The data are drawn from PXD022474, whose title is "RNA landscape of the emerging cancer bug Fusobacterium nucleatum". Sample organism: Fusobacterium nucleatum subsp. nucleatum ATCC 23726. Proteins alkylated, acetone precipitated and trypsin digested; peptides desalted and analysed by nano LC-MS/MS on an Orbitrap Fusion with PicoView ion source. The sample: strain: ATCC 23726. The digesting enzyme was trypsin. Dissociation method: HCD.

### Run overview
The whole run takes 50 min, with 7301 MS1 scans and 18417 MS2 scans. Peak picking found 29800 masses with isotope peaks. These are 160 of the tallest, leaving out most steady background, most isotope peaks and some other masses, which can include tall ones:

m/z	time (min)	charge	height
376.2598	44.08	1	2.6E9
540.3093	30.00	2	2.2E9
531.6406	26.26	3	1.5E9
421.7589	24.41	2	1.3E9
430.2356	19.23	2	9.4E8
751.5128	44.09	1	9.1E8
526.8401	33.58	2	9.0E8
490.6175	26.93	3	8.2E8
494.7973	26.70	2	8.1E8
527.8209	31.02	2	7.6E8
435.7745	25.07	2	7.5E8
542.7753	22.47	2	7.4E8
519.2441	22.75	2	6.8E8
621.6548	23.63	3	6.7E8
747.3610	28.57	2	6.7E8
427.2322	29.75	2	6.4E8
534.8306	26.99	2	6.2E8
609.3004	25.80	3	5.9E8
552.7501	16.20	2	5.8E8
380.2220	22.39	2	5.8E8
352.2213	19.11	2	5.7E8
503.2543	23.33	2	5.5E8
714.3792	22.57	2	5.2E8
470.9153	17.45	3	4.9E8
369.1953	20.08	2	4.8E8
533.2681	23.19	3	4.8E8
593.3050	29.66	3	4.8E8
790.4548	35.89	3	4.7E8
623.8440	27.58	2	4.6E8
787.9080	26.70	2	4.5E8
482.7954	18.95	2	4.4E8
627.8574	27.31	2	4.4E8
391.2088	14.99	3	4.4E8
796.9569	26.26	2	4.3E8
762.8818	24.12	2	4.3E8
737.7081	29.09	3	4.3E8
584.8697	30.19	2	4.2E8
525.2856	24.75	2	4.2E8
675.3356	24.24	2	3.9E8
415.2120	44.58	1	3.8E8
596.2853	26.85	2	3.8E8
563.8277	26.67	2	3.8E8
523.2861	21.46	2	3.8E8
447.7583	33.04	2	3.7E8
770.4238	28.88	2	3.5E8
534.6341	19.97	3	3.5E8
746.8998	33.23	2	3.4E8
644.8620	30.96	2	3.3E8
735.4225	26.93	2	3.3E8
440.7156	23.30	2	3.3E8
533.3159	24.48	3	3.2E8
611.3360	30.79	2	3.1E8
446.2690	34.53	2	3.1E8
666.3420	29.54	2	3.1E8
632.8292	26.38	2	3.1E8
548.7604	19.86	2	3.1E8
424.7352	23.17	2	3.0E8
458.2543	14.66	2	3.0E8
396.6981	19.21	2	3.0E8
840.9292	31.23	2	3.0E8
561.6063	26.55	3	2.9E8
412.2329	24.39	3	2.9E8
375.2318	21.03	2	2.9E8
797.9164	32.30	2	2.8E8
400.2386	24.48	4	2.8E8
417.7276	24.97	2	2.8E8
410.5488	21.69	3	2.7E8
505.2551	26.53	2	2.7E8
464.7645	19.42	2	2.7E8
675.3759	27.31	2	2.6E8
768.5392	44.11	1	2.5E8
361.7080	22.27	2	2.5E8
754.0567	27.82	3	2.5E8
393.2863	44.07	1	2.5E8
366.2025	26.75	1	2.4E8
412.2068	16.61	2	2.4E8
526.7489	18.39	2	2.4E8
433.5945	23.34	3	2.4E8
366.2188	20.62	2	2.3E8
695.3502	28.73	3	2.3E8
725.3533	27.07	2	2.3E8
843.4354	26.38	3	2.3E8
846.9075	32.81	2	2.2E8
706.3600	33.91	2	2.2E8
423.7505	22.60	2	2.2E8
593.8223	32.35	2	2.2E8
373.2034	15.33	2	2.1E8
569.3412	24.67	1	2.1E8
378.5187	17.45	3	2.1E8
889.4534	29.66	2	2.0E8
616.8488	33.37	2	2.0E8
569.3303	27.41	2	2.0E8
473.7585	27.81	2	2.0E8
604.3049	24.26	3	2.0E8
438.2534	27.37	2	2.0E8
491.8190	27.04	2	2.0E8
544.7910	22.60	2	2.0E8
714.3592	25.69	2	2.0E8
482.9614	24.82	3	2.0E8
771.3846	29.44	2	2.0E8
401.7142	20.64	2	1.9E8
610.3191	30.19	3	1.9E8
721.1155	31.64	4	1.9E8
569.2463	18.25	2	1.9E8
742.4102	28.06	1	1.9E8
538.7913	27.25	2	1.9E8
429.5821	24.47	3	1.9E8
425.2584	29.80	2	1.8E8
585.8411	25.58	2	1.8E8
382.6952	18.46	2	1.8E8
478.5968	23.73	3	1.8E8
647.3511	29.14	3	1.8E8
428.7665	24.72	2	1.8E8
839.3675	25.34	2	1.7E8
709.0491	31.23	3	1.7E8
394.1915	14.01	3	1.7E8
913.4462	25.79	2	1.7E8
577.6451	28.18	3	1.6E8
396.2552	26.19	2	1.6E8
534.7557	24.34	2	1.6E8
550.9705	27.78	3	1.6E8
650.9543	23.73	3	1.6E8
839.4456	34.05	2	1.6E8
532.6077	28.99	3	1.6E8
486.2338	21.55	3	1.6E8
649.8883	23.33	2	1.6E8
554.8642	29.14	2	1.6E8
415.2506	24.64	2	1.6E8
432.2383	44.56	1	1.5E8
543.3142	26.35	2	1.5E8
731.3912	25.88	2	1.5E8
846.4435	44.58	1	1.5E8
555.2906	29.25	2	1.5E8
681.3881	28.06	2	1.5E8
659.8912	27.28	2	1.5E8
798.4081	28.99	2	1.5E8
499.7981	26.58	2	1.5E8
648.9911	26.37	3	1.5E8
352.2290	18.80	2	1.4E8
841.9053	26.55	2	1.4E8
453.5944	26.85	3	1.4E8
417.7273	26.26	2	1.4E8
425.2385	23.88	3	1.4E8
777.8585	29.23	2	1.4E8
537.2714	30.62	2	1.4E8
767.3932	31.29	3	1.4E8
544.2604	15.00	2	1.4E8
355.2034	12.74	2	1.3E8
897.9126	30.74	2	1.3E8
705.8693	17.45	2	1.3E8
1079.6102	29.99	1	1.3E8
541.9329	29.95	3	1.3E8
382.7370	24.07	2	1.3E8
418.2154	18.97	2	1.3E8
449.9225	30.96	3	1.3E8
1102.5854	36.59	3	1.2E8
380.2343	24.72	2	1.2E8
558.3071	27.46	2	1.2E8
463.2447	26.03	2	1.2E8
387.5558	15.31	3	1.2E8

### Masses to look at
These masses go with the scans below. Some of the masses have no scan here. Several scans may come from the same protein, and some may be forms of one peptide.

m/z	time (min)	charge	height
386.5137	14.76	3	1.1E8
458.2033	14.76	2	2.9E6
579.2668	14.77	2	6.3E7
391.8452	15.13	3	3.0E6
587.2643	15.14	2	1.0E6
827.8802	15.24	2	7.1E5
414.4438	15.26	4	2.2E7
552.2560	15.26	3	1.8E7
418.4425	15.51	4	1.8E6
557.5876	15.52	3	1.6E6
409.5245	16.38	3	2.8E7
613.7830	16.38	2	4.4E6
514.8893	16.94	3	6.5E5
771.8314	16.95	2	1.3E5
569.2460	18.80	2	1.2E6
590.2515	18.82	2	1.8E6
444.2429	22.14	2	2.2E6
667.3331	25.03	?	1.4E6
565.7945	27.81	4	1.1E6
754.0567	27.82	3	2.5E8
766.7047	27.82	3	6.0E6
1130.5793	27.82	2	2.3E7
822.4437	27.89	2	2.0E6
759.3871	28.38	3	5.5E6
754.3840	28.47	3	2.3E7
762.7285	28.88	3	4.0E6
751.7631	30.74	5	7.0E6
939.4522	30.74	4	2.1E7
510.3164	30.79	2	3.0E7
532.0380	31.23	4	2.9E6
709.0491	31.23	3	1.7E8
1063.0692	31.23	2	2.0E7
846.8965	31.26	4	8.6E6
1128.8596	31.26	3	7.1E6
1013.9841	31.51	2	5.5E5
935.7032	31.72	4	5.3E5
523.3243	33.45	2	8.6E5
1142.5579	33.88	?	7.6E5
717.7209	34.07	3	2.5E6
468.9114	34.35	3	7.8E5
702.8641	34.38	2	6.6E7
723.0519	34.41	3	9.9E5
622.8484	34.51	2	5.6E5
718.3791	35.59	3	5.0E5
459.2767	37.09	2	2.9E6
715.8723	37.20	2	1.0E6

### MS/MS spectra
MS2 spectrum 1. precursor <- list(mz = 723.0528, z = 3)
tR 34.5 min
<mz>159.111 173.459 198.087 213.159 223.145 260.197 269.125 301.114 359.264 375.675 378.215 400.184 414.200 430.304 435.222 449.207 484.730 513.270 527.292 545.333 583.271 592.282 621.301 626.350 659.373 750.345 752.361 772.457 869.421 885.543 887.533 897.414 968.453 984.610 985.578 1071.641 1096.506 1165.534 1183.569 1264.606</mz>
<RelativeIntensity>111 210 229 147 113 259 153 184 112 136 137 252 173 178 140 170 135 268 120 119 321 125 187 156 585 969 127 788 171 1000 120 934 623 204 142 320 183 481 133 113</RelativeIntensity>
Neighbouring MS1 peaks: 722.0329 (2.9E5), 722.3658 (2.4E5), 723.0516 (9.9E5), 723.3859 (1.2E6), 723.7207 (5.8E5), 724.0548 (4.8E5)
Interpretation: [+42.0106]-VVHGGEEFAQSVLINDAVLK
Confidence in the match: 0.75
Alternatives: anything else - 0.25
Source protein: Acetate kinase (ackA, Q8RED7), if the peptide is right
Annotation:
a2 213.159
b2-H2O 223.145
y2 260.197
internal NDA 301.114
y3 359.264
b7²⁺ 375.675
b3 378.215
internal NDAV 400.184
internal INDA 414.200
y4 430.304
b8²⁺ 449.207
b9²⁺ 484.730
y5 545.333
b11-H2O²⁺ 583.271
b6 621.301
y6 659.373
b7 750.345
y7 772.457
b16²⁺ 869.421
y8 885.543
b8 897.414
b9 968.453
y9 984.610
y10 1071.641
b10 1096.506
b11-H2O 1165.534
b12-H2O 1264.606

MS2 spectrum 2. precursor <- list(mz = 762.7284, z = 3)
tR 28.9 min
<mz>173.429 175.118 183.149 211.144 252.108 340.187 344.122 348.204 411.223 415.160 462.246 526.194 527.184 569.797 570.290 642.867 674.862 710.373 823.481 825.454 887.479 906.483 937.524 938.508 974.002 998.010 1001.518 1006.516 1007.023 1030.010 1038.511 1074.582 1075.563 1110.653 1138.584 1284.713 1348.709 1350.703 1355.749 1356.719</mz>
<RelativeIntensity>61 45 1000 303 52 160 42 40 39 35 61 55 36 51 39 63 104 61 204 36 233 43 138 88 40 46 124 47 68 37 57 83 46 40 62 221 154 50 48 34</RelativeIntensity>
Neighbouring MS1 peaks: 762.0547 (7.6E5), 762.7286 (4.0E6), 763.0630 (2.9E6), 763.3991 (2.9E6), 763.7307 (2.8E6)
Interpretation: [+26.0157]-AIEANNDLAPLHNPANLM[+15.9949]GIR
Confidence in the match: 0.35
Alternatives: anything else - 0.65
Source protein: Acetate kinase (ackA, Q8RED7), if the peptide is right
Annotation:
y1 175.118
a2 183.149
b2 211.144
internal HN 252.108
b3 340.187
internal NND 344.122
internal PLH 348.204
b4 411.223
internal ANND 415.160
internal PLHN 462.246
y10²⁺ 569.797
y12-CH4SO²⁺ 642.867
y12²⁺ 674.862
y13²⁺ 710.373
y8-CH4SO 823.481
y8 887.479
y9-CH4SO 937.524
y18²⁺ 974.002
y9 1001.518
y19-CH4SO²⁺ 1006.516
y19-CH4SO²⁺ M+1 1007.023
y19-NH3²⁺ 1030.010
y19²⁺ 1038.511
y10-CH4SO 1074.582
y10 1138.584
y12-CH4SO 1284.713
y12 1348.709
y13-CH4SO 1355.749

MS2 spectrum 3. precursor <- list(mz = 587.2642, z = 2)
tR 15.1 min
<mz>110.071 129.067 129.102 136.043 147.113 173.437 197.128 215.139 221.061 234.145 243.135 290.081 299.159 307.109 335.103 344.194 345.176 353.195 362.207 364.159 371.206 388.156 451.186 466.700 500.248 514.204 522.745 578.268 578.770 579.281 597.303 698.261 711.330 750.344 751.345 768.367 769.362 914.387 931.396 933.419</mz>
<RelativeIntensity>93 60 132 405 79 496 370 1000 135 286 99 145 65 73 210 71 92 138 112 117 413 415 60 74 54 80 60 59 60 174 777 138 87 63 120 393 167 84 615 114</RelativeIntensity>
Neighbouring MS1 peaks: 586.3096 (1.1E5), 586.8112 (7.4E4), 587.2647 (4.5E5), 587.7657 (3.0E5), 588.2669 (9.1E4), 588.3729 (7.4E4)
Interpretation: EIM[+31.9898]GNPEHSK
Confidence in the match: 0.90
Alternatives: none found
Source protein: Acetate kinase (ackA, Q8RED7)
Annotation:
immonium H 110.071
y1-H2O 129.102
y1 147.113
a2 215.139
internal M[+31.9898]G 221.061
y2 234.145
b2 243.135
internal M[+31.9898]GN 335.103
y3-H2O 353.195
y3 371.206
b3-H2O 388.156
y4 500.248
y9²⁺ 522.745
precursor-H2O²⁺ 578.268
precursor-H2O²⁺ M+1 578.770
y5 597.303
y7-NH3 751.345
y7 768.367
y8 931.396

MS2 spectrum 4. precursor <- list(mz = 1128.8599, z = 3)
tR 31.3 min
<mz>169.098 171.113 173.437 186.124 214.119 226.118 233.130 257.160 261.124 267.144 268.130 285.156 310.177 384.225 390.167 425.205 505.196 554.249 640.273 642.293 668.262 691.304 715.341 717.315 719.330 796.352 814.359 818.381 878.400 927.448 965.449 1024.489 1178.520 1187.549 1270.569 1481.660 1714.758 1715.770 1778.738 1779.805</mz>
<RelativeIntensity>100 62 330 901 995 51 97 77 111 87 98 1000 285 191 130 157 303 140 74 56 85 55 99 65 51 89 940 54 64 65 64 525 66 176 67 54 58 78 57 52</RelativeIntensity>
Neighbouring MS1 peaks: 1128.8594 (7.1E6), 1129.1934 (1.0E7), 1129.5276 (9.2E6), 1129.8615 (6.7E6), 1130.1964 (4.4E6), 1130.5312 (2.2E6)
Interpretation: NVAVFDTAFHQTM[+15.9949]KPEAFM[+15.9949]YPLPYEDYK
Confidence in the match: 0.90
Alternatives: none found
Source protein: Acetate kinase (ackA, Q8RED7)
Annotation:
internal VA 171.113
a2 186.124
b2 214.119
internal YP-CO 233.130
a3 257.160
internal YP 261.124
b3-H2O 267.144
b3-NH3 268.130
b3 285.156
y2 310.177
b4 384.225
internal PYE 390.167
y3 425.205
internal PYED 505.196
y4 554.249
internal PYEDY 668.262
y5 717.315
y6-H2O 796.352
y6 814.359
y7 927.448
y8 1024.489
y9 1187.549
y11 1481.660

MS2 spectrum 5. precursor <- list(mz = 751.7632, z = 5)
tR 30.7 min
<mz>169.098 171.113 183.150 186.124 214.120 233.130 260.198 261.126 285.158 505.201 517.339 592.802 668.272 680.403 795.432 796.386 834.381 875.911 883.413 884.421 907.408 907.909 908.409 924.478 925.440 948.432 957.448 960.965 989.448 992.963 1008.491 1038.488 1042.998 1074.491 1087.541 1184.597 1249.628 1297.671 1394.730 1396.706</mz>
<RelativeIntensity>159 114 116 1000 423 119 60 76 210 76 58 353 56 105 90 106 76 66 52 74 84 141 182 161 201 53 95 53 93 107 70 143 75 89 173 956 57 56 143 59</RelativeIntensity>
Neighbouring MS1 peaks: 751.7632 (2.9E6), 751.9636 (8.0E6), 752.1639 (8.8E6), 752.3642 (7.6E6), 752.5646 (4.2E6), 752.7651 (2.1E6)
Relative to scan 4, the neutral mass is about 370.22 Da heavier. Recurring here: scan 4's b2 and b3. Moved by the same mass: scan 4's y2 to 680.403 (y5 here), y3 to 795.432 (y6 here), y4 to 924.478 (y7 here), y5 to 1087.541 (y8 here), y6 to 1184.597 (y9 here).
Interpretation: NVAVFDTAFHQTM[+15.9949]KPEAFM[+15.9949]YPLPYEDYKELK
Confidence in the match: 0.90
Alternatives: none found
Source protein: Acetate kinase (ackA, Q8RED7)
Annotation:
internal VA 171.113
a2 186.124
b2 214.120
internal YP-CO 233.130
y2 260.198
internal YP 261.126
b3 285.158
y4 517.339
y9²⁺ 592.802
y5 680.403
y6 795.432
y7 924.478
y8 1087.541
y9 1184.597
y10 1297.671
y11 1394.730

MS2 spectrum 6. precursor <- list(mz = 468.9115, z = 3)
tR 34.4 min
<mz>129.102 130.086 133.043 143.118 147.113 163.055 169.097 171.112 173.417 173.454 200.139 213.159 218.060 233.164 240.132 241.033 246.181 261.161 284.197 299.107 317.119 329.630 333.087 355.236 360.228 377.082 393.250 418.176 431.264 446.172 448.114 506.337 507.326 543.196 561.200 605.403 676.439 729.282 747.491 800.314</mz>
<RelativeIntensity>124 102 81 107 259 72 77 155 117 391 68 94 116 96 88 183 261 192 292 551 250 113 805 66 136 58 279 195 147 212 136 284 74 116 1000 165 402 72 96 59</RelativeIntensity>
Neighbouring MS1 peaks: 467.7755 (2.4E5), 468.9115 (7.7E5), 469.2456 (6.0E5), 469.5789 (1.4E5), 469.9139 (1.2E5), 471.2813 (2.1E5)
Interpretation: C[+57.0215]GDIDPAAVLFVK
Confidence in the match: 0.99
Alternatives: none found
Source protein: Acetate kinase (ackA, Q8RED7)
Annotation:
y1-H2O 129.102
y1-NH3 130.086
a1 133.043
internal AV-CO 143.118
y1 147.113
internal PA 169.097
internal AV 171.112
internal VL 213.159
b2 218.060
internal LF-CO 233.164
y2 246.181
internal LF 261.161
internal AVL 284.197
b3 333.087
internal AAVL 355.236
internal VLF 360.228
y3 393.250
a4 418.176
internal AVLF 431.264
b4 446.172
y4 506.337
b5-H2O 543.196
b5 561.200
y5 605.403
y6 676.439
b7 729.282
b8 800.314

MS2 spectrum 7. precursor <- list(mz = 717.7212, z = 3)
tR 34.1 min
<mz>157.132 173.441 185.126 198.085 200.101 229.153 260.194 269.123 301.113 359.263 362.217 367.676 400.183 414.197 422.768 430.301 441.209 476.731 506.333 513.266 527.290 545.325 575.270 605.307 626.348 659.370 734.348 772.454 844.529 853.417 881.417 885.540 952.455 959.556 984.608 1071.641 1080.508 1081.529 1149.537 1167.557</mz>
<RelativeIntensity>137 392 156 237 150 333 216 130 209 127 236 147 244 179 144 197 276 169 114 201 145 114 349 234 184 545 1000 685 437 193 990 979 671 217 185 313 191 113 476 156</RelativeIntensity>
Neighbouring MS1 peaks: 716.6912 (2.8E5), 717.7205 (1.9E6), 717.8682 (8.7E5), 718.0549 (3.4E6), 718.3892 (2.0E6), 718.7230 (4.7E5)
Interpretation: [+26.0157]-VVHGGEEFAQSVLINDAVLK
Confidence in the match: 0.75
Alternatives: anything else - 0.25
Source protein: Acetate kinase (ackA, Q8RED7), if the peptide is right
Annotation:
internal AQ 200.101
y2 260.194
internal NDA 301.113
y3 359.263
b3 362.217
b7²⁺ 367.676
internal NDAV 400.183
internal INDA 414.197
y4 430.301
b8²⁺ 441.209
b9²⁺ 476.731
y5 545.325
b11-H2O²⁺ 575.270
b6 605.307
y6 659.370
b7 734.348
y7 772.454
a8 853.417
b8 881.417
y8 885.540
b9 952.455
y9 984.608
y10 1071.641
b10 1080.508
b11-H2O 1149.537
b11 1167.557

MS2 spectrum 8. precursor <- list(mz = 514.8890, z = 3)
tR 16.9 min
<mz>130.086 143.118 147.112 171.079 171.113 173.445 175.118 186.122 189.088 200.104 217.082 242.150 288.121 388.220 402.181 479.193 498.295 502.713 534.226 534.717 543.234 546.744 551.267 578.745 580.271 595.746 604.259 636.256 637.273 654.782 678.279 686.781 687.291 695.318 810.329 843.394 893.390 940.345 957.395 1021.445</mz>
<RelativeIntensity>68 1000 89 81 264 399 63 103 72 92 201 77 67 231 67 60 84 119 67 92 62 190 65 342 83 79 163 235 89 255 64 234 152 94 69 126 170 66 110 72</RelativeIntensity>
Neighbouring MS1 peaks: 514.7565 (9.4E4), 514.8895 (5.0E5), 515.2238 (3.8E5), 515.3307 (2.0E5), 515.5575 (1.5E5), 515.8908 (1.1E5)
Interpretation: GLTDAQM[+15.9949]DDRM[+31.9898]NK
Confidence in the match: 0.85
Alternatives: anything else - 0.15
Source protein: Acetate kinase (ackA, Q8RED7)
Annotation:
y1-NH3 130.086
a2 143.118
y1 147.112
b2 171.113
internal TD-CO 189.088
internal AQ 200.104
internal TD 217.082
internal TDA 288.121
y7²⁺ 479.193
y8-H2O²⁺ 534.226
y8-NH3²⁺ 534.717
y9-CH4SO²⁺ 546.744
y9²⁺ 578.745
y10-CH4SO²⁺ 604.259
y10²⁺ 636.256
y11-CH4SO²⁺ 654.782
y5-NH3 678.279
y11²⁺ 686.781
y5 695.318
y6 810.329
y7-NH3 940.345
y7 957.395
y8-CH4SO 1021.445

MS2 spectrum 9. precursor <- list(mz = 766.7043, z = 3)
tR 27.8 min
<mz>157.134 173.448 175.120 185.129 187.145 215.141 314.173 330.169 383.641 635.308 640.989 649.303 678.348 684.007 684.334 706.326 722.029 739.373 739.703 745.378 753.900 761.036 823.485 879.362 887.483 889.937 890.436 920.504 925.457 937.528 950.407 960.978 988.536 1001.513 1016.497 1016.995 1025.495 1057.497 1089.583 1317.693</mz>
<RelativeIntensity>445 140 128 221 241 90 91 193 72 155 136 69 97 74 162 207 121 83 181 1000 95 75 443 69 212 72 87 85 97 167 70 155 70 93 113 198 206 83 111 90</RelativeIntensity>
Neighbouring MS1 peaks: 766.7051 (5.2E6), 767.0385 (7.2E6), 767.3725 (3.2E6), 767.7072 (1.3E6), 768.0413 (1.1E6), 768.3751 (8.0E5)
Interpretation: AIEANNDLAPLHNPANLM[+15.9949]GIR, carrying a calcium ion in place of two protons (+37.947 Da) at an undetermined site
Confidence in the match: 0.40
Alternatives: anything else - 0.60
Source protein: Acetate kinase (ackA, Q8RED7), if the peptide is right
Annotation:
a2 157.134
y1 175.120
b2 185.129
b3 314.173
b12²⁺ 649.303
b13²⁺ 706.326
precursor-CH4SO³⁺ 745.378
precursor-NH3³⁺ 761.036
y8-CH4SO 823.485
b8 879.362
y8 887.483
y9-CH4SO 937.528
b9 950.407
y9 1001.513
y19-CH4SO²⁺ 1025.495
y19²⁺ 1057.497

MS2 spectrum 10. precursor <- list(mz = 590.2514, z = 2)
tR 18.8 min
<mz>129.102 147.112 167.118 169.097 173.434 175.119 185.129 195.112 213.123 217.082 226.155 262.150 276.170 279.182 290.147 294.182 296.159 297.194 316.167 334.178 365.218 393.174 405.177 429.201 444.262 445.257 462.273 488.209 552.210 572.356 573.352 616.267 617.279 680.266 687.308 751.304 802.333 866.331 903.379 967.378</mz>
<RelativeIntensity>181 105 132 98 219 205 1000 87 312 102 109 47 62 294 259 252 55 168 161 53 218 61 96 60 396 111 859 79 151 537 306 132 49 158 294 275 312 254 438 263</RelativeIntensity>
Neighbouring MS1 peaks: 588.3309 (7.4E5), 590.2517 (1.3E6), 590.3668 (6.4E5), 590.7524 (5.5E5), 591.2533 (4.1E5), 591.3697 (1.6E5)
Interpretation: [+42.0106]-GLTDAQM[+15.9949]DDR
Confidence in the match: 0.80
Alternatives: anything else - 0.20
Source protein: Acetate kinase (ackA, Q8RED7), if the peptide is right
Annotation:
y1 175.119
a2 185.129
b2-H2O 195.112
b2 213.123
y2 290.147
b3-H2O 296.159
y3 405.177
b4 429.201
y4-CH4SO 488.209
y4 552.210
y5-CH4SO 616.267
y5 680.266
y6-CH4SO 687.308
y6 751.304
y7-CH4SO 802.333
y7 866.331
y8-CH4SO 903.379
y8 967.378

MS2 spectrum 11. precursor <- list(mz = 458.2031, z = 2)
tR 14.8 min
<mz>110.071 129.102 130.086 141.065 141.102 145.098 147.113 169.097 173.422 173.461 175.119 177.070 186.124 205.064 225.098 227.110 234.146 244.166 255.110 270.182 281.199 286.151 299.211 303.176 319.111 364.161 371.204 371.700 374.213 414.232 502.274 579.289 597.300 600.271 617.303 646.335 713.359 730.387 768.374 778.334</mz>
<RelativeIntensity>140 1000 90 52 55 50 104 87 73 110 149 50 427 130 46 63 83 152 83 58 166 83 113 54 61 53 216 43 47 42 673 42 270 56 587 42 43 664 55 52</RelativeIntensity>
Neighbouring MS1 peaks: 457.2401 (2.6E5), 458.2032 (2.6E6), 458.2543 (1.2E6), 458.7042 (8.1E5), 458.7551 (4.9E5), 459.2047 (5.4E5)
Relative to scan 3, this peptide measures about 258.12 Da lighter. Recurring here: scan 3's y1, y2, y3, y5 and y7.
Interpretation: M[+15.9949]GNPEHSK
Confidence in the match: 0.99
Alternatives: none found
Source protein: Acetate kinase (ackA, Q8RED7)
Annotation:
immonium H 110.071
y1-H2O 129.102
y1-NH3 130.086
b2-CH4SO 141.065
y1 147.113
a2 177.070
b2 205.064
y2 234.146
b3-CH4SO 255.110
b3 319.111
y3 371.204
y5-H2O 579.289
y5 597.300
y7 768.374

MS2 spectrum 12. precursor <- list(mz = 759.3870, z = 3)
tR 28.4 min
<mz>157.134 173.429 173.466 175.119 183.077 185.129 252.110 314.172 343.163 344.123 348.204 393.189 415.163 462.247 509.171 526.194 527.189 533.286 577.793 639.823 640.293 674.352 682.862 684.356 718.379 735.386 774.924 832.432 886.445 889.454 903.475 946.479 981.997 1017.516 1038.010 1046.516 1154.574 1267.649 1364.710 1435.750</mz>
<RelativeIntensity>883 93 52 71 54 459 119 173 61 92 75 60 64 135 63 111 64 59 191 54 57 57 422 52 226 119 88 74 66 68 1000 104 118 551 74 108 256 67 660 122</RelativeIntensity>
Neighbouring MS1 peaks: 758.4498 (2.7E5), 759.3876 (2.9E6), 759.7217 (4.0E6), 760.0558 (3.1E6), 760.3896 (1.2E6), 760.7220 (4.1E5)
Interpretation: AIEANNDLAPLHNPANLM[+31.9898]GIR
Confidence in the match: 0.85
Alternatives: anything else - 0.15
Source protein: Acetate kinase (ackA, Q8RED7)
Annotation:
a2 157.134
y1 175.119
b2 185.129
internal HN 252.110
b3 314.172
internal NDL 343.163
internal NND 344.123
internal PLH 348.204
internal PLHN 462.247
y10²⁺ 577.793
y12-NH3²⁺ 674.352
y12²⁺ 682.862
y13²⁺ 718.379
y6 735.386
y14²⁺ 774.924
y15²⁺ 832.432
y8-NH3 886.445
y16²⁺ 889.454
y8 903.475
y17²⁺ 946.479
y18²⁺ 981.997
y9 1017.516
y19-NH3²⁺ 1038.010
y19²⁺ 1046.516
y10 1154.574
y11 1267.649
y12 1364.710
y13 1435.750

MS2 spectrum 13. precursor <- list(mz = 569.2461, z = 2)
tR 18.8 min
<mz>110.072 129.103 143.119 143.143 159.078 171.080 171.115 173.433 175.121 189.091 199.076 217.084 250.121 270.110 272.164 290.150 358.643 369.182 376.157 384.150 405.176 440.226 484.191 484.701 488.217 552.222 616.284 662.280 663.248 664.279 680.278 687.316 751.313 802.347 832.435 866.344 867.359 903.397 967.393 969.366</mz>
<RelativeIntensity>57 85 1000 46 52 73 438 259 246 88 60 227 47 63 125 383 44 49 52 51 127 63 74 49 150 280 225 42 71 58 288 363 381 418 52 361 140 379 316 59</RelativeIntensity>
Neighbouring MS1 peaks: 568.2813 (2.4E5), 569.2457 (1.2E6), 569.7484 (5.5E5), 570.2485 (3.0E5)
Against scan 8, the neutral mass is about 405.17 Da lighter. Shared peaks include scan 8's b2. Moved by the same mass, divided by the ion's charge: scan 8's y5 to 290.150 (y2 here), y7 to 552.222 (y4 here), y9²⁺ to 376.157 (y6²⁺ here), y11²⁺ to 484.191 (y8²⁺ here).
Interpretation: GLTDAQM[+15.9949]DDR
Confidence in the match: 0.99
Alternatives: none found
Source protein: Acetate kinase (ackA, Q8RED7)
Annotation:
a2 143.119
b2 171.115
y1 175.121
internal TD-CO 189.091
internal TD-H2O 199.076
internal TD 217.084
b3 272.164
y2 290.150
b4-H2O 369.182
y6²⁺ 376.157
y3 405.176
b5-H2O 440.226
y8²⁺ 484.191
y4-CH4SO 488.217
y4 552.222
y5-NH3 663.248
y5 680.278
y6-CH4SO 687.316
y6 751.313
y7-CH4SO 802.347
y7 866.344
y8-CH4SO 903.397
y8 967.393

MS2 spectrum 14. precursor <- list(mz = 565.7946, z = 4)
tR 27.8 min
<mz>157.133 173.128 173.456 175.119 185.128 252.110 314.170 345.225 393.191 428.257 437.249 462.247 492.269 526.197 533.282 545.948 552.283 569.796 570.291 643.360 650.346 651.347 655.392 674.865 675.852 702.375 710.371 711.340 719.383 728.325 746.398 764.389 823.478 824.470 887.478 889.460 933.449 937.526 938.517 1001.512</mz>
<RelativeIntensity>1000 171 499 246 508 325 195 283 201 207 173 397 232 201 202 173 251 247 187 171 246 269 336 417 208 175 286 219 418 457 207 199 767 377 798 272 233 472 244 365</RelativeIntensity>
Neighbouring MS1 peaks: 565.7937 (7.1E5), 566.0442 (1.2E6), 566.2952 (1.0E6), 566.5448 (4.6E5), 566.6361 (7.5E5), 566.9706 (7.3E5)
Relative to scan 12, the neutral mass is about 15.99 Da lighter. The peaks in common include that scan's b2, b3 and y1. Moved by the same mass, divided by the ion's charge: scan 12's y6 to 719.383, y8 to 887.478, y9 to 1001.512, y10²⁺ to 569.796, y12²⁺ to 674.865.
Interpretation: AIEANNDLAPLHNPANLM[+15.9949]GIR
Confidence in the match: 0.99
Alternatives: none found
Source protein: Acetate kinase (ackA, Q8RED7)
Annotation:
a2 157.133
y1 175.119
b2 185.128
internal HN 252.110
b3 314.170
y3 345.225
internal PLHN 462.247
y4 492.269
y10²⁺ 569.796
y6-CH4SO 655.392
y12²⁺ 674.865
y13²⁺ 710.371
y6 719.383
b7 728.325
y8-CH4SO 823.478
y8 887.478
y9-CH4SO 937.526
y9 1001.512

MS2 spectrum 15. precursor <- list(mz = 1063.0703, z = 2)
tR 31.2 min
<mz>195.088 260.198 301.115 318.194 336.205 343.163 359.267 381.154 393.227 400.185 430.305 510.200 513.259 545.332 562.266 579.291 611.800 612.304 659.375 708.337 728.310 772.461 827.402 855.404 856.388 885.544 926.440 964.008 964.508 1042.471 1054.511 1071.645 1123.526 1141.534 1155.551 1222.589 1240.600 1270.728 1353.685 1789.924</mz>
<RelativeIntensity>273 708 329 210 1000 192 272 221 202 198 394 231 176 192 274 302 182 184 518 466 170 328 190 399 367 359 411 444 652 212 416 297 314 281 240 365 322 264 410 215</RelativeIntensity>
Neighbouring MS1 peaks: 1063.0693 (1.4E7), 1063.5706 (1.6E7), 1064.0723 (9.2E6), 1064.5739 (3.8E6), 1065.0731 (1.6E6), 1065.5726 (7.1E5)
Interpretation: VVHGGEEFAQSVLINDAVLK
Confidence in the match: 0.99
Alternatives: none found
Source protein: Acetate kinase (ackA, Q8RED7)
Annotation:
internal HG 195.088
y2 260.198
internal NDA 301.115
b3-H2O 318.194
b3 336.205
internal IND 343.163
y3 359.267
internal HGGE 381.154
b4 393.227
internal NDAV 400.185
y4 430.305
y5 545.332
b11-H2O²⁺ 562.266
b6 579.291
b12-H2O²⁺ 611.800
b12-H2O²⁺ M+1 612.304
y6 659.375
b7 708.337
y7 772.461
b8 855.404
y8 885.544
b9 926.440
y18²⁺ 964.008
y18²⁺ M+1 964.508
y10 1071.645
b11-H2O 1123.526
b11 1141.534
b12-H2O 1222.589
b12 1240.600
b13 1353.685

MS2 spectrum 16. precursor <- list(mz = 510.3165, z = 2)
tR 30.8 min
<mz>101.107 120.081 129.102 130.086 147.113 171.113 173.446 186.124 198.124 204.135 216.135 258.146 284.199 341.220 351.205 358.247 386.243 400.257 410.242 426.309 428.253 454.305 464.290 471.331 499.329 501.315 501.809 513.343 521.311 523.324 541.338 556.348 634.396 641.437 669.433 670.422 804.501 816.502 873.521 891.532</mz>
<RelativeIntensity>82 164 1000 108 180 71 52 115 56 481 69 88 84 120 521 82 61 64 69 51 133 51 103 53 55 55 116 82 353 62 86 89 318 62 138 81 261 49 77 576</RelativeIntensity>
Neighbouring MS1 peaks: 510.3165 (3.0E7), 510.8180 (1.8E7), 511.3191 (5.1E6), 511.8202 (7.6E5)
Interpretation: KSGILGLFGK
Confidence in the match: 0.99
Alternatives: none found
Source protein: Acetate kinase (ackA, Q8RED7)
Annotation:
a1 101.107
immonium F 120.081
y1-H2O 129.102
y1-NH3 130.086
y1 147.113
internal GI 171.113
y2-H2O 186.124
b2-H2O 198.124
y2 204.135
b2 216.135
internal SGI 258.146
internal GIL 284.199
internal GILG 341.220
y3 351.205
a4 358.247
b4 386.243
b9-H2O²⁺ 428.253
y4 464.290
a5 471.331
b5 499.329
precursor-H2O²⁺ 501.315
precursor-NH3²⁺ 501.809
y5 521.311
b6 556.348
y6 634.396
a7 641.437
b7 669.433
y8 804.501
b8 816.502
b9 873.521
y9 891.532

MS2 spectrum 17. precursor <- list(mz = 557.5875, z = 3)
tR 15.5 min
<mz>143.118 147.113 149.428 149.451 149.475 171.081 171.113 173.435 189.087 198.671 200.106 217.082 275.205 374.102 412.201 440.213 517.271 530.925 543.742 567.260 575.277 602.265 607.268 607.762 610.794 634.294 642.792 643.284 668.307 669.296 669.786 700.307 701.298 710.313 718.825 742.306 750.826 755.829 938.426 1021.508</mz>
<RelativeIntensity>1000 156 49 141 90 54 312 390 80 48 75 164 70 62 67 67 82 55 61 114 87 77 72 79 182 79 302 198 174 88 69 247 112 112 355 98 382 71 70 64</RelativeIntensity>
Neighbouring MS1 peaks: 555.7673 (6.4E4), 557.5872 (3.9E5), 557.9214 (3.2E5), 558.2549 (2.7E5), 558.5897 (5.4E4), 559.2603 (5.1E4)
Relative to scan 8, this peptide measures about 128.10 Da heavier. Recurring here: that scan's b2 and y1. Shifted by that mass, divided by the ion's charge: scan 8's y6 to 938.426 (y7 here), y9²⁺ to 642.792 (y10²⁺ here), y10²⁺ to 700.307 (y11²⁺ here), y11²⁺ to 750.826 (y12²⁺ here).
Interpretation: GLTDAQM[+15.9949]DDRM[+31.9898]NKK
Confidence in the match: 0.85
Alternatives: anything else - 0.15
Source protein: Acetate kinase (ackA, Q8RED7)
Annotation:
a2 143.118
y1 147.113
b2 171.113
internal TD-CO 189.087
internal TD 217.082
y2 275.205
y6²⁺ 412.201
b5-H2O 440.213
y9²⁺ 607.268
y10²⁺ 642.792
y11²⁺ 700.307
y12-CH4SO²⁺ 718.825
y12-NH3²⁺ 742.306
y12²⁺ 750.826
y7 938.426

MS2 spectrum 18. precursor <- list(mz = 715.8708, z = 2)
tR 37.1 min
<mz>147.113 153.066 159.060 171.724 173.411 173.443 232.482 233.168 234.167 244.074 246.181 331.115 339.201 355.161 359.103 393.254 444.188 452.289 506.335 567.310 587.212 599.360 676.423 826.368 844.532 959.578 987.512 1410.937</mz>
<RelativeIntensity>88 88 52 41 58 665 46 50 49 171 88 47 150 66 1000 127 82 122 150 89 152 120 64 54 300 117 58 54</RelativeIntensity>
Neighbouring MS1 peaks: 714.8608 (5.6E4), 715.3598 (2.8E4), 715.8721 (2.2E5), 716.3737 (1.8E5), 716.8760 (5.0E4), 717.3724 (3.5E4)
Relative to scan 6, this peptide measures about 26.01 Da heavier. Recurring here: scan 6's y1, y2, y3 and y4. Moved by the same mass: that scan's b2 to 244.074, b3 to 359.103, b5 to 587.212.
Interpretation: [+26.0157]-C[+57.0215]GDIDPAAVLFVK
Confidence in the match: 0.90
Alternatives: none found
Source protein: Acetate kinase (ackA, Q8RED7)
Annotation:
y1 147.113
a1 159.060
b2 244.074
y2 246.181
internal DPAA 355.161
b3 359.103
y3 393.254
internal PAAVL 452.289
y4 506.335
b5 587.212
internal PAAVLF 599.360
y8 844.532

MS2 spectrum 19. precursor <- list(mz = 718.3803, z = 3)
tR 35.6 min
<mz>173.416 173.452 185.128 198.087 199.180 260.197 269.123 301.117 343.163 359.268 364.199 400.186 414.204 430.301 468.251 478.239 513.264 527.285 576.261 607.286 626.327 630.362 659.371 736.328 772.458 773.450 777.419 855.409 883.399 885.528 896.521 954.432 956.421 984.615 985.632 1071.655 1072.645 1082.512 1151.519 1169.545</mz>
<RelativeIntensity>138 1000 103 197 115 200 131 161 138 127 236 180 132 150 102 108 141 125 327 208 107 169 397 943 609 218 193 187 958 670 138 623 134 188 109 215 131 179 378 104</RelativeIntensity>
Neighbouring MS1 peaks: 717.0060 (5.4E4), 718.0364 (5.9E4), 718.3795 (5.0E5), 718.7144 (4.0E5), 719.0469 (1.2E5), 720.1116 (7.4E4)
Compared with scan 15, the neutral mass is about 27.99 Da heavier. Shared peaks include that scan's y2, y3, y4, y6, y7, y8 and y10. Moved by the same mass: scan 15's b3 to 364.199, b6 to 607.286, b7 to 736.328, b8 to 883.399, b9 to 954.432.
Interpretation: [+27.9949]-VVHGGEEFAQSVLINDAVLK
Confidence in the match: 0.85
Alternatives: anything else - 0.15
Source protein: Acetate kinase (ackA, Q8RED7)
Annotation:
y2 260.197
internal NDA 301.117
internal IND 343.163
y3 359.268
b3 364.199
internal NDAV 400.186
y4 430.301
b5 478.239
b11-H2O²⁺ 576.261
b6 607.286
y6 659.371
b7 736.328
y7 772.458
b8 883.399
y8 885.528
b9 954.432
y9 984.615
y10 1071.655
b11-H2O 1151.519
b11 1169.545

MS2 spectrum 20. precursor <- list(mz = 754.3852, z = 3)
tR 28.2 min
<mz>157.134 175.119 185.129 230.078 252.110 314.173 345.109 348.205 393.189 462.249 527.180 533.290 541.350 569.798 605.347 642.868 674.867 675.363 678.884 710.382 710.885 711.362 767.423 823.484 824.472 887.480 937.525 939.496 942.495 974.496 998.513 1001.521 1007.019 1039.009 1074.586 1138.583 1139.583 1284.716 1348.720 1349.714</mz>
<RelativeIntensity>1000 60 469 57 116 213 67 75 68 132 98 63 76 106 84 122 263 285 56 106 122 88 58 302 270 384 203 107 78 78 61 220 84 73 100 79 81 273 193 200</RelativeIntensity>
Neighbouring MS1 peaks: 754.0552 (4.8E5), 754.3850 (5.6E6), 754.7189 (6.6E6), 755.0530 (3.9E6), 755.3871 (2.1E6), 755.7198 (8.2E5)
Interpretation: AIEANN[+0.9840]DLAPLHNPANLM[+15.9949]GIR
Confidence in the match: 0.45
Alternatives: AIEAN[+0.9840]NDLAPLHNPANLM[+15.9949]GIR - 0.40; anything else - 0.15
Localization is not certain.
Source protein: Acetate kinase (ackA, Q8RED7), if the peptide is right
Annotation for the leading candidate:
a2 157.134
y1 175.119
b2 185.129
internal NN[+0.9840] 230.078
internal HN 252.110
b3 314.173
internal PLH 348.205
internal PLHN 462.249
y5-CH4SO 541.350
y10²⁺ 569.798
y5 605.347
y12-CH4SO²⁺ 642.868
y12²⁺ 674.867
y12²⁺ M+1 675.363
y13²⁺ 710.382
y13²⁺ M+1 710.885
y8-CH4SO 823.484
y8 887.480
y9-CH4SO 937.525
y18-CH4SO²⁺ 942.495
y18²⁺ 974.496
y9 1001.521
y19-CH4SO²⁺ 1007.019
y19²⁺ 1039.009
y10-CH4SO 1074.586
y10 1138.583
y10 M+1 1139.583
y12-CH4SO 1284.716
y12 1348.720
y12 M+1 1349.714

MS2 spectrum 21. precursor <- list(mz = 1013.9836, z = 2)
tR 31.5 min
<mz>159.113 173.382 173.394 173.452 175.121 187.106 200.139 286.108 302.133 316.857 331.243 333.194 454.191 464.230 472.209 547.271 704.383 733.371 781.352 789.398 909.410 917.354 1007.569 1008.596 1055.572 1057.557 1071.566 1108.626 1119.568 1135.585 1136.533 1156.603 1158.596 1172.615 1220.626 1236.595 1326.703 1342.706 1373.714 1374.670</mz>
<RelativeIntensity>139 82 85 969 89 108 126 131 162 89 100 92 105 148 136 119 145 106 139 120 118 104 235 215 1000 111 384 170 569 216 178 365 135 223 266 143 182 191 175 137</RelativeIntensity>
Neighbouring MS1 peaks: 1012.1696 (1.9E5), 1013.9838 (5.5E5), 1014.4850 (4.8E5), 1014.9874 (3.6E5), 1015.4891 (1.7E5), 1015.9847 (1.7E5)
Interpretation: SVDTSM[+15.9949]GLTPLQGLM[+15.9949]MGTR
Confidence in the match: 0.85
Alternatives: anything else - 0.15
Source protein: Acetate kinase (ackA, Q8RED7)
Annotation:
a2 159.113
y1 175.121
b2 187.106
b3 302.133
y3 333.194
y4 464.230
b5-H2O 472.209
y5-CH4SO 547.271
y10-CH4SO 1055.572
y10 1119.568
y11 1220.626
y13-NH3 1373.714

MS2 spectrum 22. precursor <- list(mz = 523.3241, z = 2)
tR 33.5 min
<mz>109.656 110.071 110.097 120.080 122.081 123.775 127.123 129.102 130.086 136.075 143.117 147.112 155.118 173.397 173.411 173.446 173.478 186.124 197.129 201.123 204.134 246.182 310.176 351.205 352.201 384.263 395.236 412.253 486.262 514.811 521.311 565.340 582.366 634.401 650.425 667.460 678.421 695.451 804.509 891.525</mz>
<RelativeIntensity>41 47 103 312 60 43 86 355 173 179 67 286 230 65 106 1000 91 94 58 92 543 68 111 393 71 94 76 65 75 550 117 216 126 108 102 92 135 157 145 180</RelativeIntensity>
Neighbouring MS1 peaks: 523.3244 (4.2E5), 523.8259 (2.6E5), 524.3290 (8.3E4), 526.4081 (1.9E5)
Relative to scan 16, this peptide measures about 26.02 Da heavier. Shared peaks include scan 16's y1, y2, y3, y5, y6, y8 and y9. Moved by the same mass: that scan's b4 to 412.253, b6 to 582.366, b7 to 695.451.
Interpretation: [+26.0157]-KSGILGLFGK
Confidence in the match: 0.90
Alternatives: none found
Source protein: Acetate kinase (ackA, Q8RED7)
Annotation:
immonium F 120.080
a1 127.123
y1-H2O 129.102
y1-NH3 130.086
y1 147.112
b1 155.118
y2-H2O 186.124
y2 204.134
y3 351.205
a4 384.263
b4-NH3 395.236
b4 412.253
precursor-NH3²⁺ 514.811
y5 521.311
b6-NH3 565.340
b6 582.366
y6 634.401
b7-NH3 678.421
b7 695.451
y8 804.509
y9 891.525

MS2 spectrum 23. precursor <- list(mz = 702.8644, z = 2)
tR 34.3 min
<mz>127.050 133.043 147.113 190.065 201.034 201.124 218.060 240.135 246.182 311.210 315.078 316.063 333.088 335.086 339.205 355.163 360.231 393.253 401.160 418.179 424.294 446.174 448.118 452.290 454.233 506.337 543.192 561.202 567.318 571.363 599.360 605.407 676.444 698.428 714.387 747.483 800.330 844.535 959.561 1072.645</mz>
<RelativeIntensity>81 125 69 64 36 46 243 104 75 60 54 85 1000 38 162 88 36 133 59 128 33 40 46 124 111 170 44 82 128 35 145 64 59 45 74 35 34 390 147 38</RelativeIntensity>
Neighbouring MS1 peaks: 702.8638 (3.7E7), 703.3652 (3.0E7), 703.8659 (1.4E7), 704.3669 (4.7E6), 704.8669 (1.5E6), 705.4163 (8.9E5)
The same neutral mass as scan 6, in a different charge state and at about the same time. Shared peaks include that scan's b5, b8, y1, y2, y3, y4, y5 and y6.
Interpretation: C[+57.0215]GDIDPAAVLFVK
Confidence in the match: 0.99
Alternatives: none found
Source protein: Acetate kinase (ackA, Q8RED7)
Annotation:
a1 133.043
y1 147.113
a2 190.065
b2 218.060
internal PAA 240.135
y2 246.182
b3-H2O 315.078
b3 333.088
internal PAAV 339.205
internal DPAA 355.163
internal VLF 360.231
y3 393.253
a4 418.179
b4 446.174
internal PAAVL 452.290
y4 506.337
b5-H2O 543.192
b5 561.202
internal PAAVLF 599.360
y5 605.407
y6 676.444
y7 747.483
b8 800.330
y8 844.535
y9 959.561
y10 1072.645

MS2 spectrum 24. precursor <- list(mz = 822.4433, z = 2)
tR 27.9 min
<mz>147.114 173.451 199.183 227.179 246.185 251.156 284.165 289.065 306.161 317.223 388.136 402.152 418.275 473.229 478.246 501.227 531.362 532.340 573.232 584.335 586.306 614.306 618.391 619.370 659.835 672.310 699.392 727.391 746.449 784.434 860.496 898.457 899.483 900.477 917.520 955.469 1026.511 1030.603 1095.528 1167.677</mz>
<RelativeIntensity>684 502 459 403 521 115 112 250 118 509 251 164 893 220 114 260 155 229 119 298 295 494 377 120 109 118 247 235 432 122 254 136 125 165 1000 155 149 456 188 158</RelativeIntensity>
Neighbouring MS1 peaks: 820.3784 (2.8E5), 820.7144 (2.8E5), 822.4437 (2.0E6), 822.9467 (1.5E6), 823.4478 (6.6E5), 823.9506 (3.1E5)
Interpretation: IIVC[+47.9847]HLGNGASITAVK
Confidence in the match: 0.90
Alternatives: none found
Source protein: Acetate kinase (ackA, Q8RED7)
Annotation:
y1 147.114
a2 199.183
b2 227.179
y2 246.185
internal HL 251.156
internal C[+47.9847]H 289.065
y3 317.223
internal VC[+47.9847]H 388.136
internal C[+47.9847]HL 402.152
y4 418.275
b9²⁺ 478.246
y5 531.362
y12²⁺ 584.335
a5 586.306
b5 614.306
y6 618.391
y13²⁺ 659.835
a6 699.392
b6 727.391
y8 746.449
y9 860.496
b8 898.457
y10 917.520
b10 1026.511
y11 1030.603

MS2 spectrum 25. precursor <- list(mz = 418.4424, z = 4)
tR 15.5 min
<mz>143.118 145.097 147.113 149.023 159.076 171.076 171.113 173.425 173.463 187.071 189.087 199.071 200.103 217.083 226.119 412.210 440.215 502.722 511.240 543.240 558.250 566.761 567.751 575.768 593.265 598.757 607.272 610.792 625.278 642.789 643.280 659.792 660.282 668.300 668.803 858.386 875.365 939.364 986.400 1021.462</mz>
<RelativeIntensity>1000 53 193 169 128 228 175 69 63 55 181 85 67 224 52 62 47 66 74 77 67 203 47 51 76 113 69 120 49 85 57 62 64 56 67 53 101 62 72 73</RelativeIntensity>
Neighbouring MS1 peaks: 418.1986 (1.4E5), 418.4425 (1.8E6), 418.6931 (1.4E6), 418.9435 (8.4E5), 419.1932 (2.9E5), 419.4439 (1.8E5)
Interpretation: GLTDAQM[+15.9949]DDRM[+31.9898]NKK
Confidence in the match: 0.35
Alternatives: anything else - 0.65
Source protein: Acetate kinase (ackA, Q8RED7), if the peptide is right
Annotation:
a2 143.118
y1 147.113
b2 171.113
y6²⁺ 412.210
b5-H2O 440.215
y8-CH4SO²⁺ 511.240
y8²⁺ 543.240
y9-NH3²⁺ 598.757
y9²⁺ 607.272
y10-CH4SO²⁺ 610.792
y10²⁺ 642.789

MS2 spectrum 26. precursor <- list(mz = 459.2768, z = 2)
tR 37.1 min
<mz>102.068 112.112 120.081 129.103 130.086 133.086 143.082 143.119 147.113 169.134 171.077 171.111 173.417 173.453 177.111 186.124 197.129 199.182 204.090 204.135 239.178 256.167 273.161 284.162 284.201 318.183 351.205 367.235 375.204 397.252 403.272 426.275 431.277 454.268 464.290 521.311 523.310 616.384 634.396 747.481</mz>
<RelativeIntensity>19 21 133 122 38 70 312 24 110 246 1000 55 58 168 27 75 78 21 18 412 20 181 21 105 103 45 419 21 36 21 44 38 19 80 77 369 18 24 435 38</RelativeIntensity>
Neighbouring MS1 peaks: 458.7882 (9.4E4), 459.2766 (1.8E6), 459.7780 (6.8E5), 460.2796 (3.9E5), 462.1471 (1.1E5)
Compared with scan 22, this peptide measures about 128.09 Da lighter. Recurring here: that scan's y1, y2, y3, y5 and y6. Moved by the same mass: scan 22's b4 to 284.162 (b3 here), b6 to 454.268 (b5 here).
Interpretation: [+26.0157]-SGILGLFGK
Confidence in the match: 0.85
Alternatives: anything else - 0.15
Source protein: Acetate kinase (ackA, Q8RED7)
Annotation:
immonium F 120.081
y1-H2O 129.103
y1-NH3 130.086
a2 143.082
y1 147.113
b2 171.077
y2-H2O 186.124
y2 204.135
a3 256.167
b3 284.162
internal GIL 284.201
internal GLF 318.183
y3 351.205
internal GLFG 375.204
a5 426.275
b5 454.268
y4 464.290
y5 521.311
y6 634.396
y7 747.481

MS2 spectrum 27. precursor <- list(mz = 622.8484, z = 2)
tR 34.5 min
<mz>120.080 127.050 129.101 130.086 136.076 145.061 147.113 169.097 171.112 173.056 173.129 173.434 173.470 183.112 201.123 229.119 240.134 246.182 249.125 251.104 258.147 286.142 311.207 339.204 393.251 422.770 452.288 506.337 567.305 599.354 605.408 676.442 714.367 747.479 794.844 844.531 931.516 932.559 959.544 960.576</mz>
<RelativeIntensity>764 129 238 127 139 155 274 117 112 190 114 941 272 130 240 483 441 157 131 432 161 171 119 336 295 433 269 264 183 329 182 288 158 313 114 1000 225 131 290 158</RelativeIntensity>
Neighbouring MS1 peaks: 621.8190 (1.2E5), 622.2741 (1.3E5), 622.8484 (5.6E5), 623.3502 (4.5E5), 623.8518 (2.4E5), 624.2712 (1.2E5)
Relative to scan 6, the neutral mass is about 160.03 Da lighter. The peaks in common include that scan's y1, y2, y3, y4, y5 and y6. Moved by the same mass: that scan's b3 to 173.056 (b2 here), b4 to 286.142 (b3 here).
Interpretation: GDIDPAAVLFVK
Confidence in the match: 0.99
Alternatives: none found
Source protein: Acetate kinase (ackA, Q8RED7)
Annotation:
immonium F 120.080
y1-H2O 129.101
y1-NH3 130.086
a2 145.061
y1 147.113
internal PA 169.097
internal AV 171.112
b2 173.056
internal DI-CO 201.123
internal DI 229.119
internal PAA 240.134
y2 246.182
a3 258.147
b3 286.142
internal PAAV 339.204
y3 393.251
y8²⁺ 422.770
internal PAAVL 452.288
y4 506.337
internal PAAVLF 599.354
y5 605.408
y6 676.442
y7 747.479
y8 844.531

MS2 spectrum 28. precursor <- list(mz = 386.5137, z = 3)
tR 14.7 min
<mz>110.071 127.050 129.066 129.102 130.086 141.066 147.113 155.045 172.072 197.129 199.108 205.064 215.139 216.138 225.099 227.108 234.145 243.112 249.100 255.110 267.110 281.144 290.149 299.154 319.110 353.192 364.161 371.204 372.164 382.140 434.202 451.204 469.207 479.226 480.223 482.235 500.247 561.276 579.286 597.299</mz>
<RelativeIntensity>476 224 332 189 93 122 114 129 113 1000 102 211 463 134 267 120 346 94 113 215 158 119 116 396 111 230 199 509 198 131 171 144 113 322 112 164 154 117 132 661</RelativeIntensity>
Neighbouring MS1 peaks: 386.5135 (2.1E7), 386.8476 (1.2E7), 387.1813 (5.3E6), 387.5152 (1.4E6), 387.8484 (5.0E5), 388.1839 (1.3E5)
Compared with scan 11, the neutral mass is about 242.13 Da heavier. The two peak together, so the shorter may have broken off the longer in the ion source. The peaks in common include that scan's y1, y2, y3 and y5.
Interpretation: EIM[+15.9949]GNPEHSK
Confidence in the match: 0.99
Alternatives: none found
Source protein: Acetate kinase (ackA, Q8RED7)
Annotation:
immonium H 110.071
y1-H2O 129.102
y1-NH3 130.086
y1 147.113
internal GN 172.072
internal M[+15.9949]G 205.064
a2 215.139
y2-H2O 216.138
internal HS 225.099
y2 234.145
internal EH-H2O 249.100
internal EH 267.110
y5-H2O²⁺ 290.149
y5²⁺ 299.154
internal M[+15.9949]GN 319.110
y3-H2O 353.192
internal PEH 364.161
y3 371.204
y4-H2O 482.235
y4 500.247
y5-H2O 579.286
y5 597.299

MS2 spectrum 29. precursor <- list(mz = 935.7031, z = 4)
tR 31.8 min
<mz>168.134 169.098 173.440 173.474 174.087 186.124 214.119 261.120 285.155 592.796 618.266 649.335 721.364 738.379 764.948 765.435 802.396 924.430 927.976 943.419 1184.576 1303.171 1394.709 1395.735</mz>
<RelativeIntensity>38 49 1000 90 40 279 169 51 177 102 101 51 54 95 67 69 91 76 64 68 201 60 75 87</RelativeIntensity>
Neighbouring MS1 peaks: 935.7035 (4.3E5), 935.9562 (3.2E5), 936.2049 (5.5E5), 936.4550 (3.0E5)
Interpretation: NVAVFDTAFHQTM[+15.9949]KPEAFMYPLPYEDYKELK at M+1
Confidence in the match: 0.30
Alternatives: NVAVFDTAFHQTMKPEAFM[+15.9949]YPLPYEDYKELK at M+1 - 0.25; anything else - 0.45
Localization is not certain.
Source protein: Acetate kinase (ackA, Q8RED7), if the peptide is right
Annotation for the leading candidate:
a2 186.124
b2 214.119
b3 285.155
y9²⁺ 592.796
y10²⁺ 649.335
y9 1184.576
y11 1394.709

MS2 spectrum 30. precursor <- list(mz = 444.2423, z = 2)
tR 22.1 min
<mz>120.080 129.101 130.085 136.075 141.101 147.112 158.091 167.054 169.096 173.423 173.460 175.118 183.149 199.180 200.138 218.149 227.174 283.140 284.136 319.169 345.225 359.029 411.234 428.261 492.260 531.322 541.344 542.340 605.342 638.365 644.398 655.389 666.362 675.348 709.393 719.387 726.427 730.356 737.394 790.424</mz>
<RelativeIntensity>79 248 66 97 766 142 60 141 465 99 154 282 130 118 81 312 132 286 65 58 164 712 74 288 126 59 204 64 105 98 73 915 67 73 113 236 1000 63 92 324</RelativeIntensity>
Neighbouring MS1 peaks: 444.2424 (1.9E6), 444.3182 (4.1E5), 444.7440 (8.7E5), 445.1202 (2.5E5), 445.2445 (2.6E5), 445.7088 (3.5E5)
Against scan 14, this peptide measures about 1372.68 Da lighter. The peaks in common include scan 14's y1, y3, y4 and y6.
Interpretation: PANLM[+15.9949]GIR
Confidence in the match: 0.99
Alternatives: none found
Source protein: Acetate kinase (ackA, Q8RED7)
Annotation:
a2 141.101
y1-NH3 158.091
b2 169.096
y1 175.118
b3 283.140
y3 345.225
y4-CH4SO 428.261
y4 492.260
y5-CH4SO 541.344
y5 605.342
y6-CH4SO 655.389
y6 719.387
y7-CH4SO 726.427
y7 790.424

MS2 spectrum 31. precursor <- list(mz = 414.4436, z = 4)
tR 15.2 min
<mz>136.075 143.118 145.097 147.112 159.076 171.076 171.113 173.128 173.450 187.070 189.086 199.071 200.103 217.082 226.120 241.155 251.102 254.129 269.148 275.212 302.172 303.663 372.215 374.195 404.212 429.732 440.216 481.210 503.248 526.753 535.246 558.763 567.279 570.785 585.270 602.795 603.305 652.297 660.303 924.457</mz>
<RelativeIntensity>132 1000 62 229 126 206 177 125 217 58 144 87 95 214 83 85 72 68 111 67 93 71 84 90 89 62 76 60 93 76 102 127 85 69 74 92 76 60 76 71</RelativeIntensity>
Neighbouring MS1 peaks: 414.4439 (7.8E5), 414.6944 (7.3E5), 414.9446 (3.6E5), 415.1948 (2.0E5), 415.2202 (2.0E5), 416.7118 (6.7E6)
Compared with scan 17, the neutral mass is about 16.00 Da lighter. Recurring here: scan 17's b2, y1 and y2. Shifted by that mass, divided by the ion's charge: scan 17's y6²⁺ to 404.212.
Interpretation: GLTDAQM[+15.9949]DDRM[+15.9949]NKK
Confidence in the match: 0.90
Alternatives: none found
Source protein: Acetate kinase (ackA, Q8RED7)
Annotation:
a2 143.118
y1 147.112
b2 171.113
y2 275.212
y6-CH4SO²⁺ 372.215
y6²⁺ 404.212
b5-H2O 440.216
y8-CH4SO²⁺ 503.248
y8²⁺ 535.246

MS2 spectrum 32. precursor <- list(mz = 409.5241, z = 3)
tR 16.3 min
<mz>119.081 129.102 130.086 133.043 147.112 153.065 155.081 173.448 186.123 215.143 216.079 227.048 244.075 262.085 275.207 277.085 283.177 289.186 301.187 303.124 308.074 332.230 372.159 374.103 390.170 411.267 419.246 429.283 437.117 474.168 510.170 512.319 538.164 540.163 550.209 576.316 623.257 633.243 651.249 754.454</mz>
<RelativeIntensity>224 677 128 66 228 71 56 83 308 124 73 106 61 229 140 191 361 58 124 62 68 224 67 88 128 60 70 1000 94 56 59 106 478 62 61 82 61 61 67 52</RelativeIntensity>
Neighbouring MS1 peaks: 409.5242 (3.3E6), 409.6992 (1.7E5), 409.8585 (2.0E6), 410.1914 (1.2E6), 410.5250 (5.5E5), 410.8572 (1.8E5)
Interpretation: TC[+57.0215]M[+15.9949]ELM[+15.9949]PGKK
Confidence in the match: 0.99
Alternatives: none found
Source protein: Acetate kinase (ackA, Q8RED7)
Annotation:
y1-H2O 129.102
y1-NH3 130.086
immonium C(cam) 133.043
y1 147.112
internal PG 155.081
internal GK 186.123
y4²⁺ 215.143
b2-H2O 244.075
b2 262.085
y2 275.207
internal M[+15.9949]E 277.085
internal PGK 283.177
internal C[+57.0215]M[+15.9949] 308.074
y3 332.230
internal M[+15.9949]EL-H2O 372.159
internal M[+15.9949]EL 390.170
y4 429.283
internal C[+57.0215]M[+15.9949]E 437.117
b4-CH4SO 474.168
a4 510.170
y5-CH4SO 512.319
b4 538.164
y5 576.316
b5-H2O 633.243
b5 651.249

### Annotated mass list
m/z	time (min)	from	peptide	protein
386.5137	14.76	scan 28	EIM[+15.9949]GNPEHSK	ackA
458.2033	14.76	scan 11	M[+15.9949]GNPEHSK	ackA
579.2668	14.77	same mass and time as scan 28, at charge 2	EIM[+15.9949]GNPEHSK	ackA
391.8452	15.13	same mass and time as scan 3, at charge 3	EIM[+31.9898]GNPEHSK	ackA
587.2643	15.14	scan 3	EIM[+31.9898]GNPEHSK	ackA
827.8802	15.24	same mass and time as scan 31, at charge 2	GLTDAQM[+15.9949]DDRM[+15.9949]NKK	ackA
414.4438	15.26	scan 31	GLTDAQM[+15.9949]DDRM[+15.9949]NKK	ackA
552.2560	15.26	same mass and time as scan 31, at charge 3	GLTDAQM[+15.9949]DDRM[+15.9949]NKK	ackA
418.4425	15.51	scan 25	GLTDAQM[+15.9949]DDRM[+31.9898]NKK (only a guess)	ackA, if the peptide is right
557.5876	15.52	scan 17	GLTDAQM[+15.9949]DDRM[+31.9898]NKK	ackA
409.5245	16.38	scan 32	TC[+57.0215]M[+15.9949]ELM[+15.9949]PGKK	ackA
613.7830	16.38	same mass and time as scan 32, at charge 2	TC[+57.0215]M[+15.9949]ELM[+15.9949]PGKK	ackA
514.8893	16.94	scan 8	GLTDAQM[+15.9949]DDRM[+31.9898]NK	ackA
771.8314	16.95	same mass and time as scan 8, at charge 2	GLTDAQM[+15.9949]DDRM[+31.9898]NK	ackA
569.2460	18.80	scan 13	GLTDAQM[+15.9949]DDR	ackA
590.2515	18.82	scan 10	[+42.0106]-GLTDAQM[+15.9949]DDR (uncertain)	ackA, if the peptide is right
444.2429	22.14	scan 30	PANLM[+15.9949]GIR	ackA
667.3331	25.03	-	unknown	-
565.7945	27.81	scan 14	AIEANNDLAPLHNPANLM[+15.9949]GIR	ackA
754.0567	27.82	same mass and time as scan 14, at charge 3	AIEANNDLAPLHNPANLM[+15.9949]GIR	ackA
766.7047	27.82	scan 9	AIEANNDLAPLHNPANLM[+15.9949]GIR with a calcium ion in place of two protons (+37.947 Da) (unlocalised) (only a guess)	ackA, if the peptide is right
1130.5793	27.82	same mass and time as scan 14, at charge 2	AIEANNDLAPLHNPANLM[+15.9949]GIR	ackA
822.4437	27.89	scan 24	IIVC[+47.9847]HLGNGASITAVK	ackA
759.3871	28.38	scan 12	AIEANNDLAPLHNPANLM[+31.9898]GIR	ackA
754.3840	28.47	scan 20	AIEANN[+0.9840]DLAPLHNPANLM[+15.9949]GIR (only a guess)	ackA, if the peptide is right
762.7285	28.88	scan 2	[+26.0157]-AIEANNDLAPLHNPANLM[+15.9949]GIR (only a guess)	ackA, if the peptide is right
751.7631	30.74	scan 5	NVAVFDTAFHQTM[+15.9949]KPEAFM[+15.9949]YPLPYEDYKELK	ackA
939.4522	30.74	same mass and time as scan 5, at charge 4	NVAVFDTAFHQTM[+15.9949]KPEAFM[+15.9949]YPLPYEDYKELK	ackA
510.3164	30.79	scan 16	KSGILGLFGK	ackA
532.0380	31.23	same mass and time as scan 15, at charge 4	VVHGGEEFAQSVLINDAVLK	ackA
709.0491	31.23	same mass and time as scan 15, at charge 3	VVHGGEEFAQSVLINDAVLK	ackA
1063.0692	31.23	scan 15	VVHGGEEFAQSVLINDAVLK	ackA
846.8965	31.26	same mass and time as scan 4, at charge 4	NVAVFDTAFHQTM[+15.9949]KPEAFM[+15.9949]YPLPYEDYK	ackA
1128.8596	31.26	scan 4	NVAVFDTAFHQTM[+15.9949]KPEAFM[+15.9949]YPLPYEDYK	ackA
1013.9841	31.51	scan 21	SVDTSM[+15.9949]GLTPLQGLM[+15.9949]MGTR	ackA
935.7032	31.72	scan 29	NVAVFDTAFHQTM[+15.9949]KPEAFMYPLPYEDYKELK at M+1 (only a guess)	ackA, if the peptide is right
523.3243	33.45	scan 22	[+26.0157]-KSGILGLFGK	ackA
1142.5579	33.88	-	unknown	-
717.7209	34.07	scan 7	[+26.0157]-VVHGGEEFAQSVLINDAVLK (uncertain)	ackA, if the peptide is right
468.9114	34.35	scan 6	C[+57.0215]GDIDPAAVLFVK	ackA
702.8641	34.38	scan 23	C[+57.0215]GDIDPAAVLFVK	ackA
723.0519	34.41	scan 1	[+42.0106]-VVHGGEEFAQSVLINDAVLK (uncertain)	ackA, if the peptide is right
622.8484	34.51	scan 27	GDIDPAAVLFVK	ackA
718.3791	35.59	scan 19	[+27.9949]-VVHGGEEFAQSVLINDAVLK	ackA
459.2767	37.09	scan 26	[+26.0157]-SGILGLFGK	ackA
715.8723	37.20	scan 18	[+26.0157]-C[+57.0215]GDIDPAAVLFVK	ackA

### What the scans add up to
- Scans 3, 4, 5, 6, 8, 11, 12, 13, 14, 15, 16, 17, 18, 19, 21, 22, 23, 24, 26, 27, 28, 30, 31 and 32: 17 peptides of Acetate kinase (ackA, Q8RED7). These scans cover residues 93-174, 194-219, 223-254 and 258-280 of its 398 residues. Scans 1, 2, 7, 9, 10, 20, 25 and 29 may belong here too.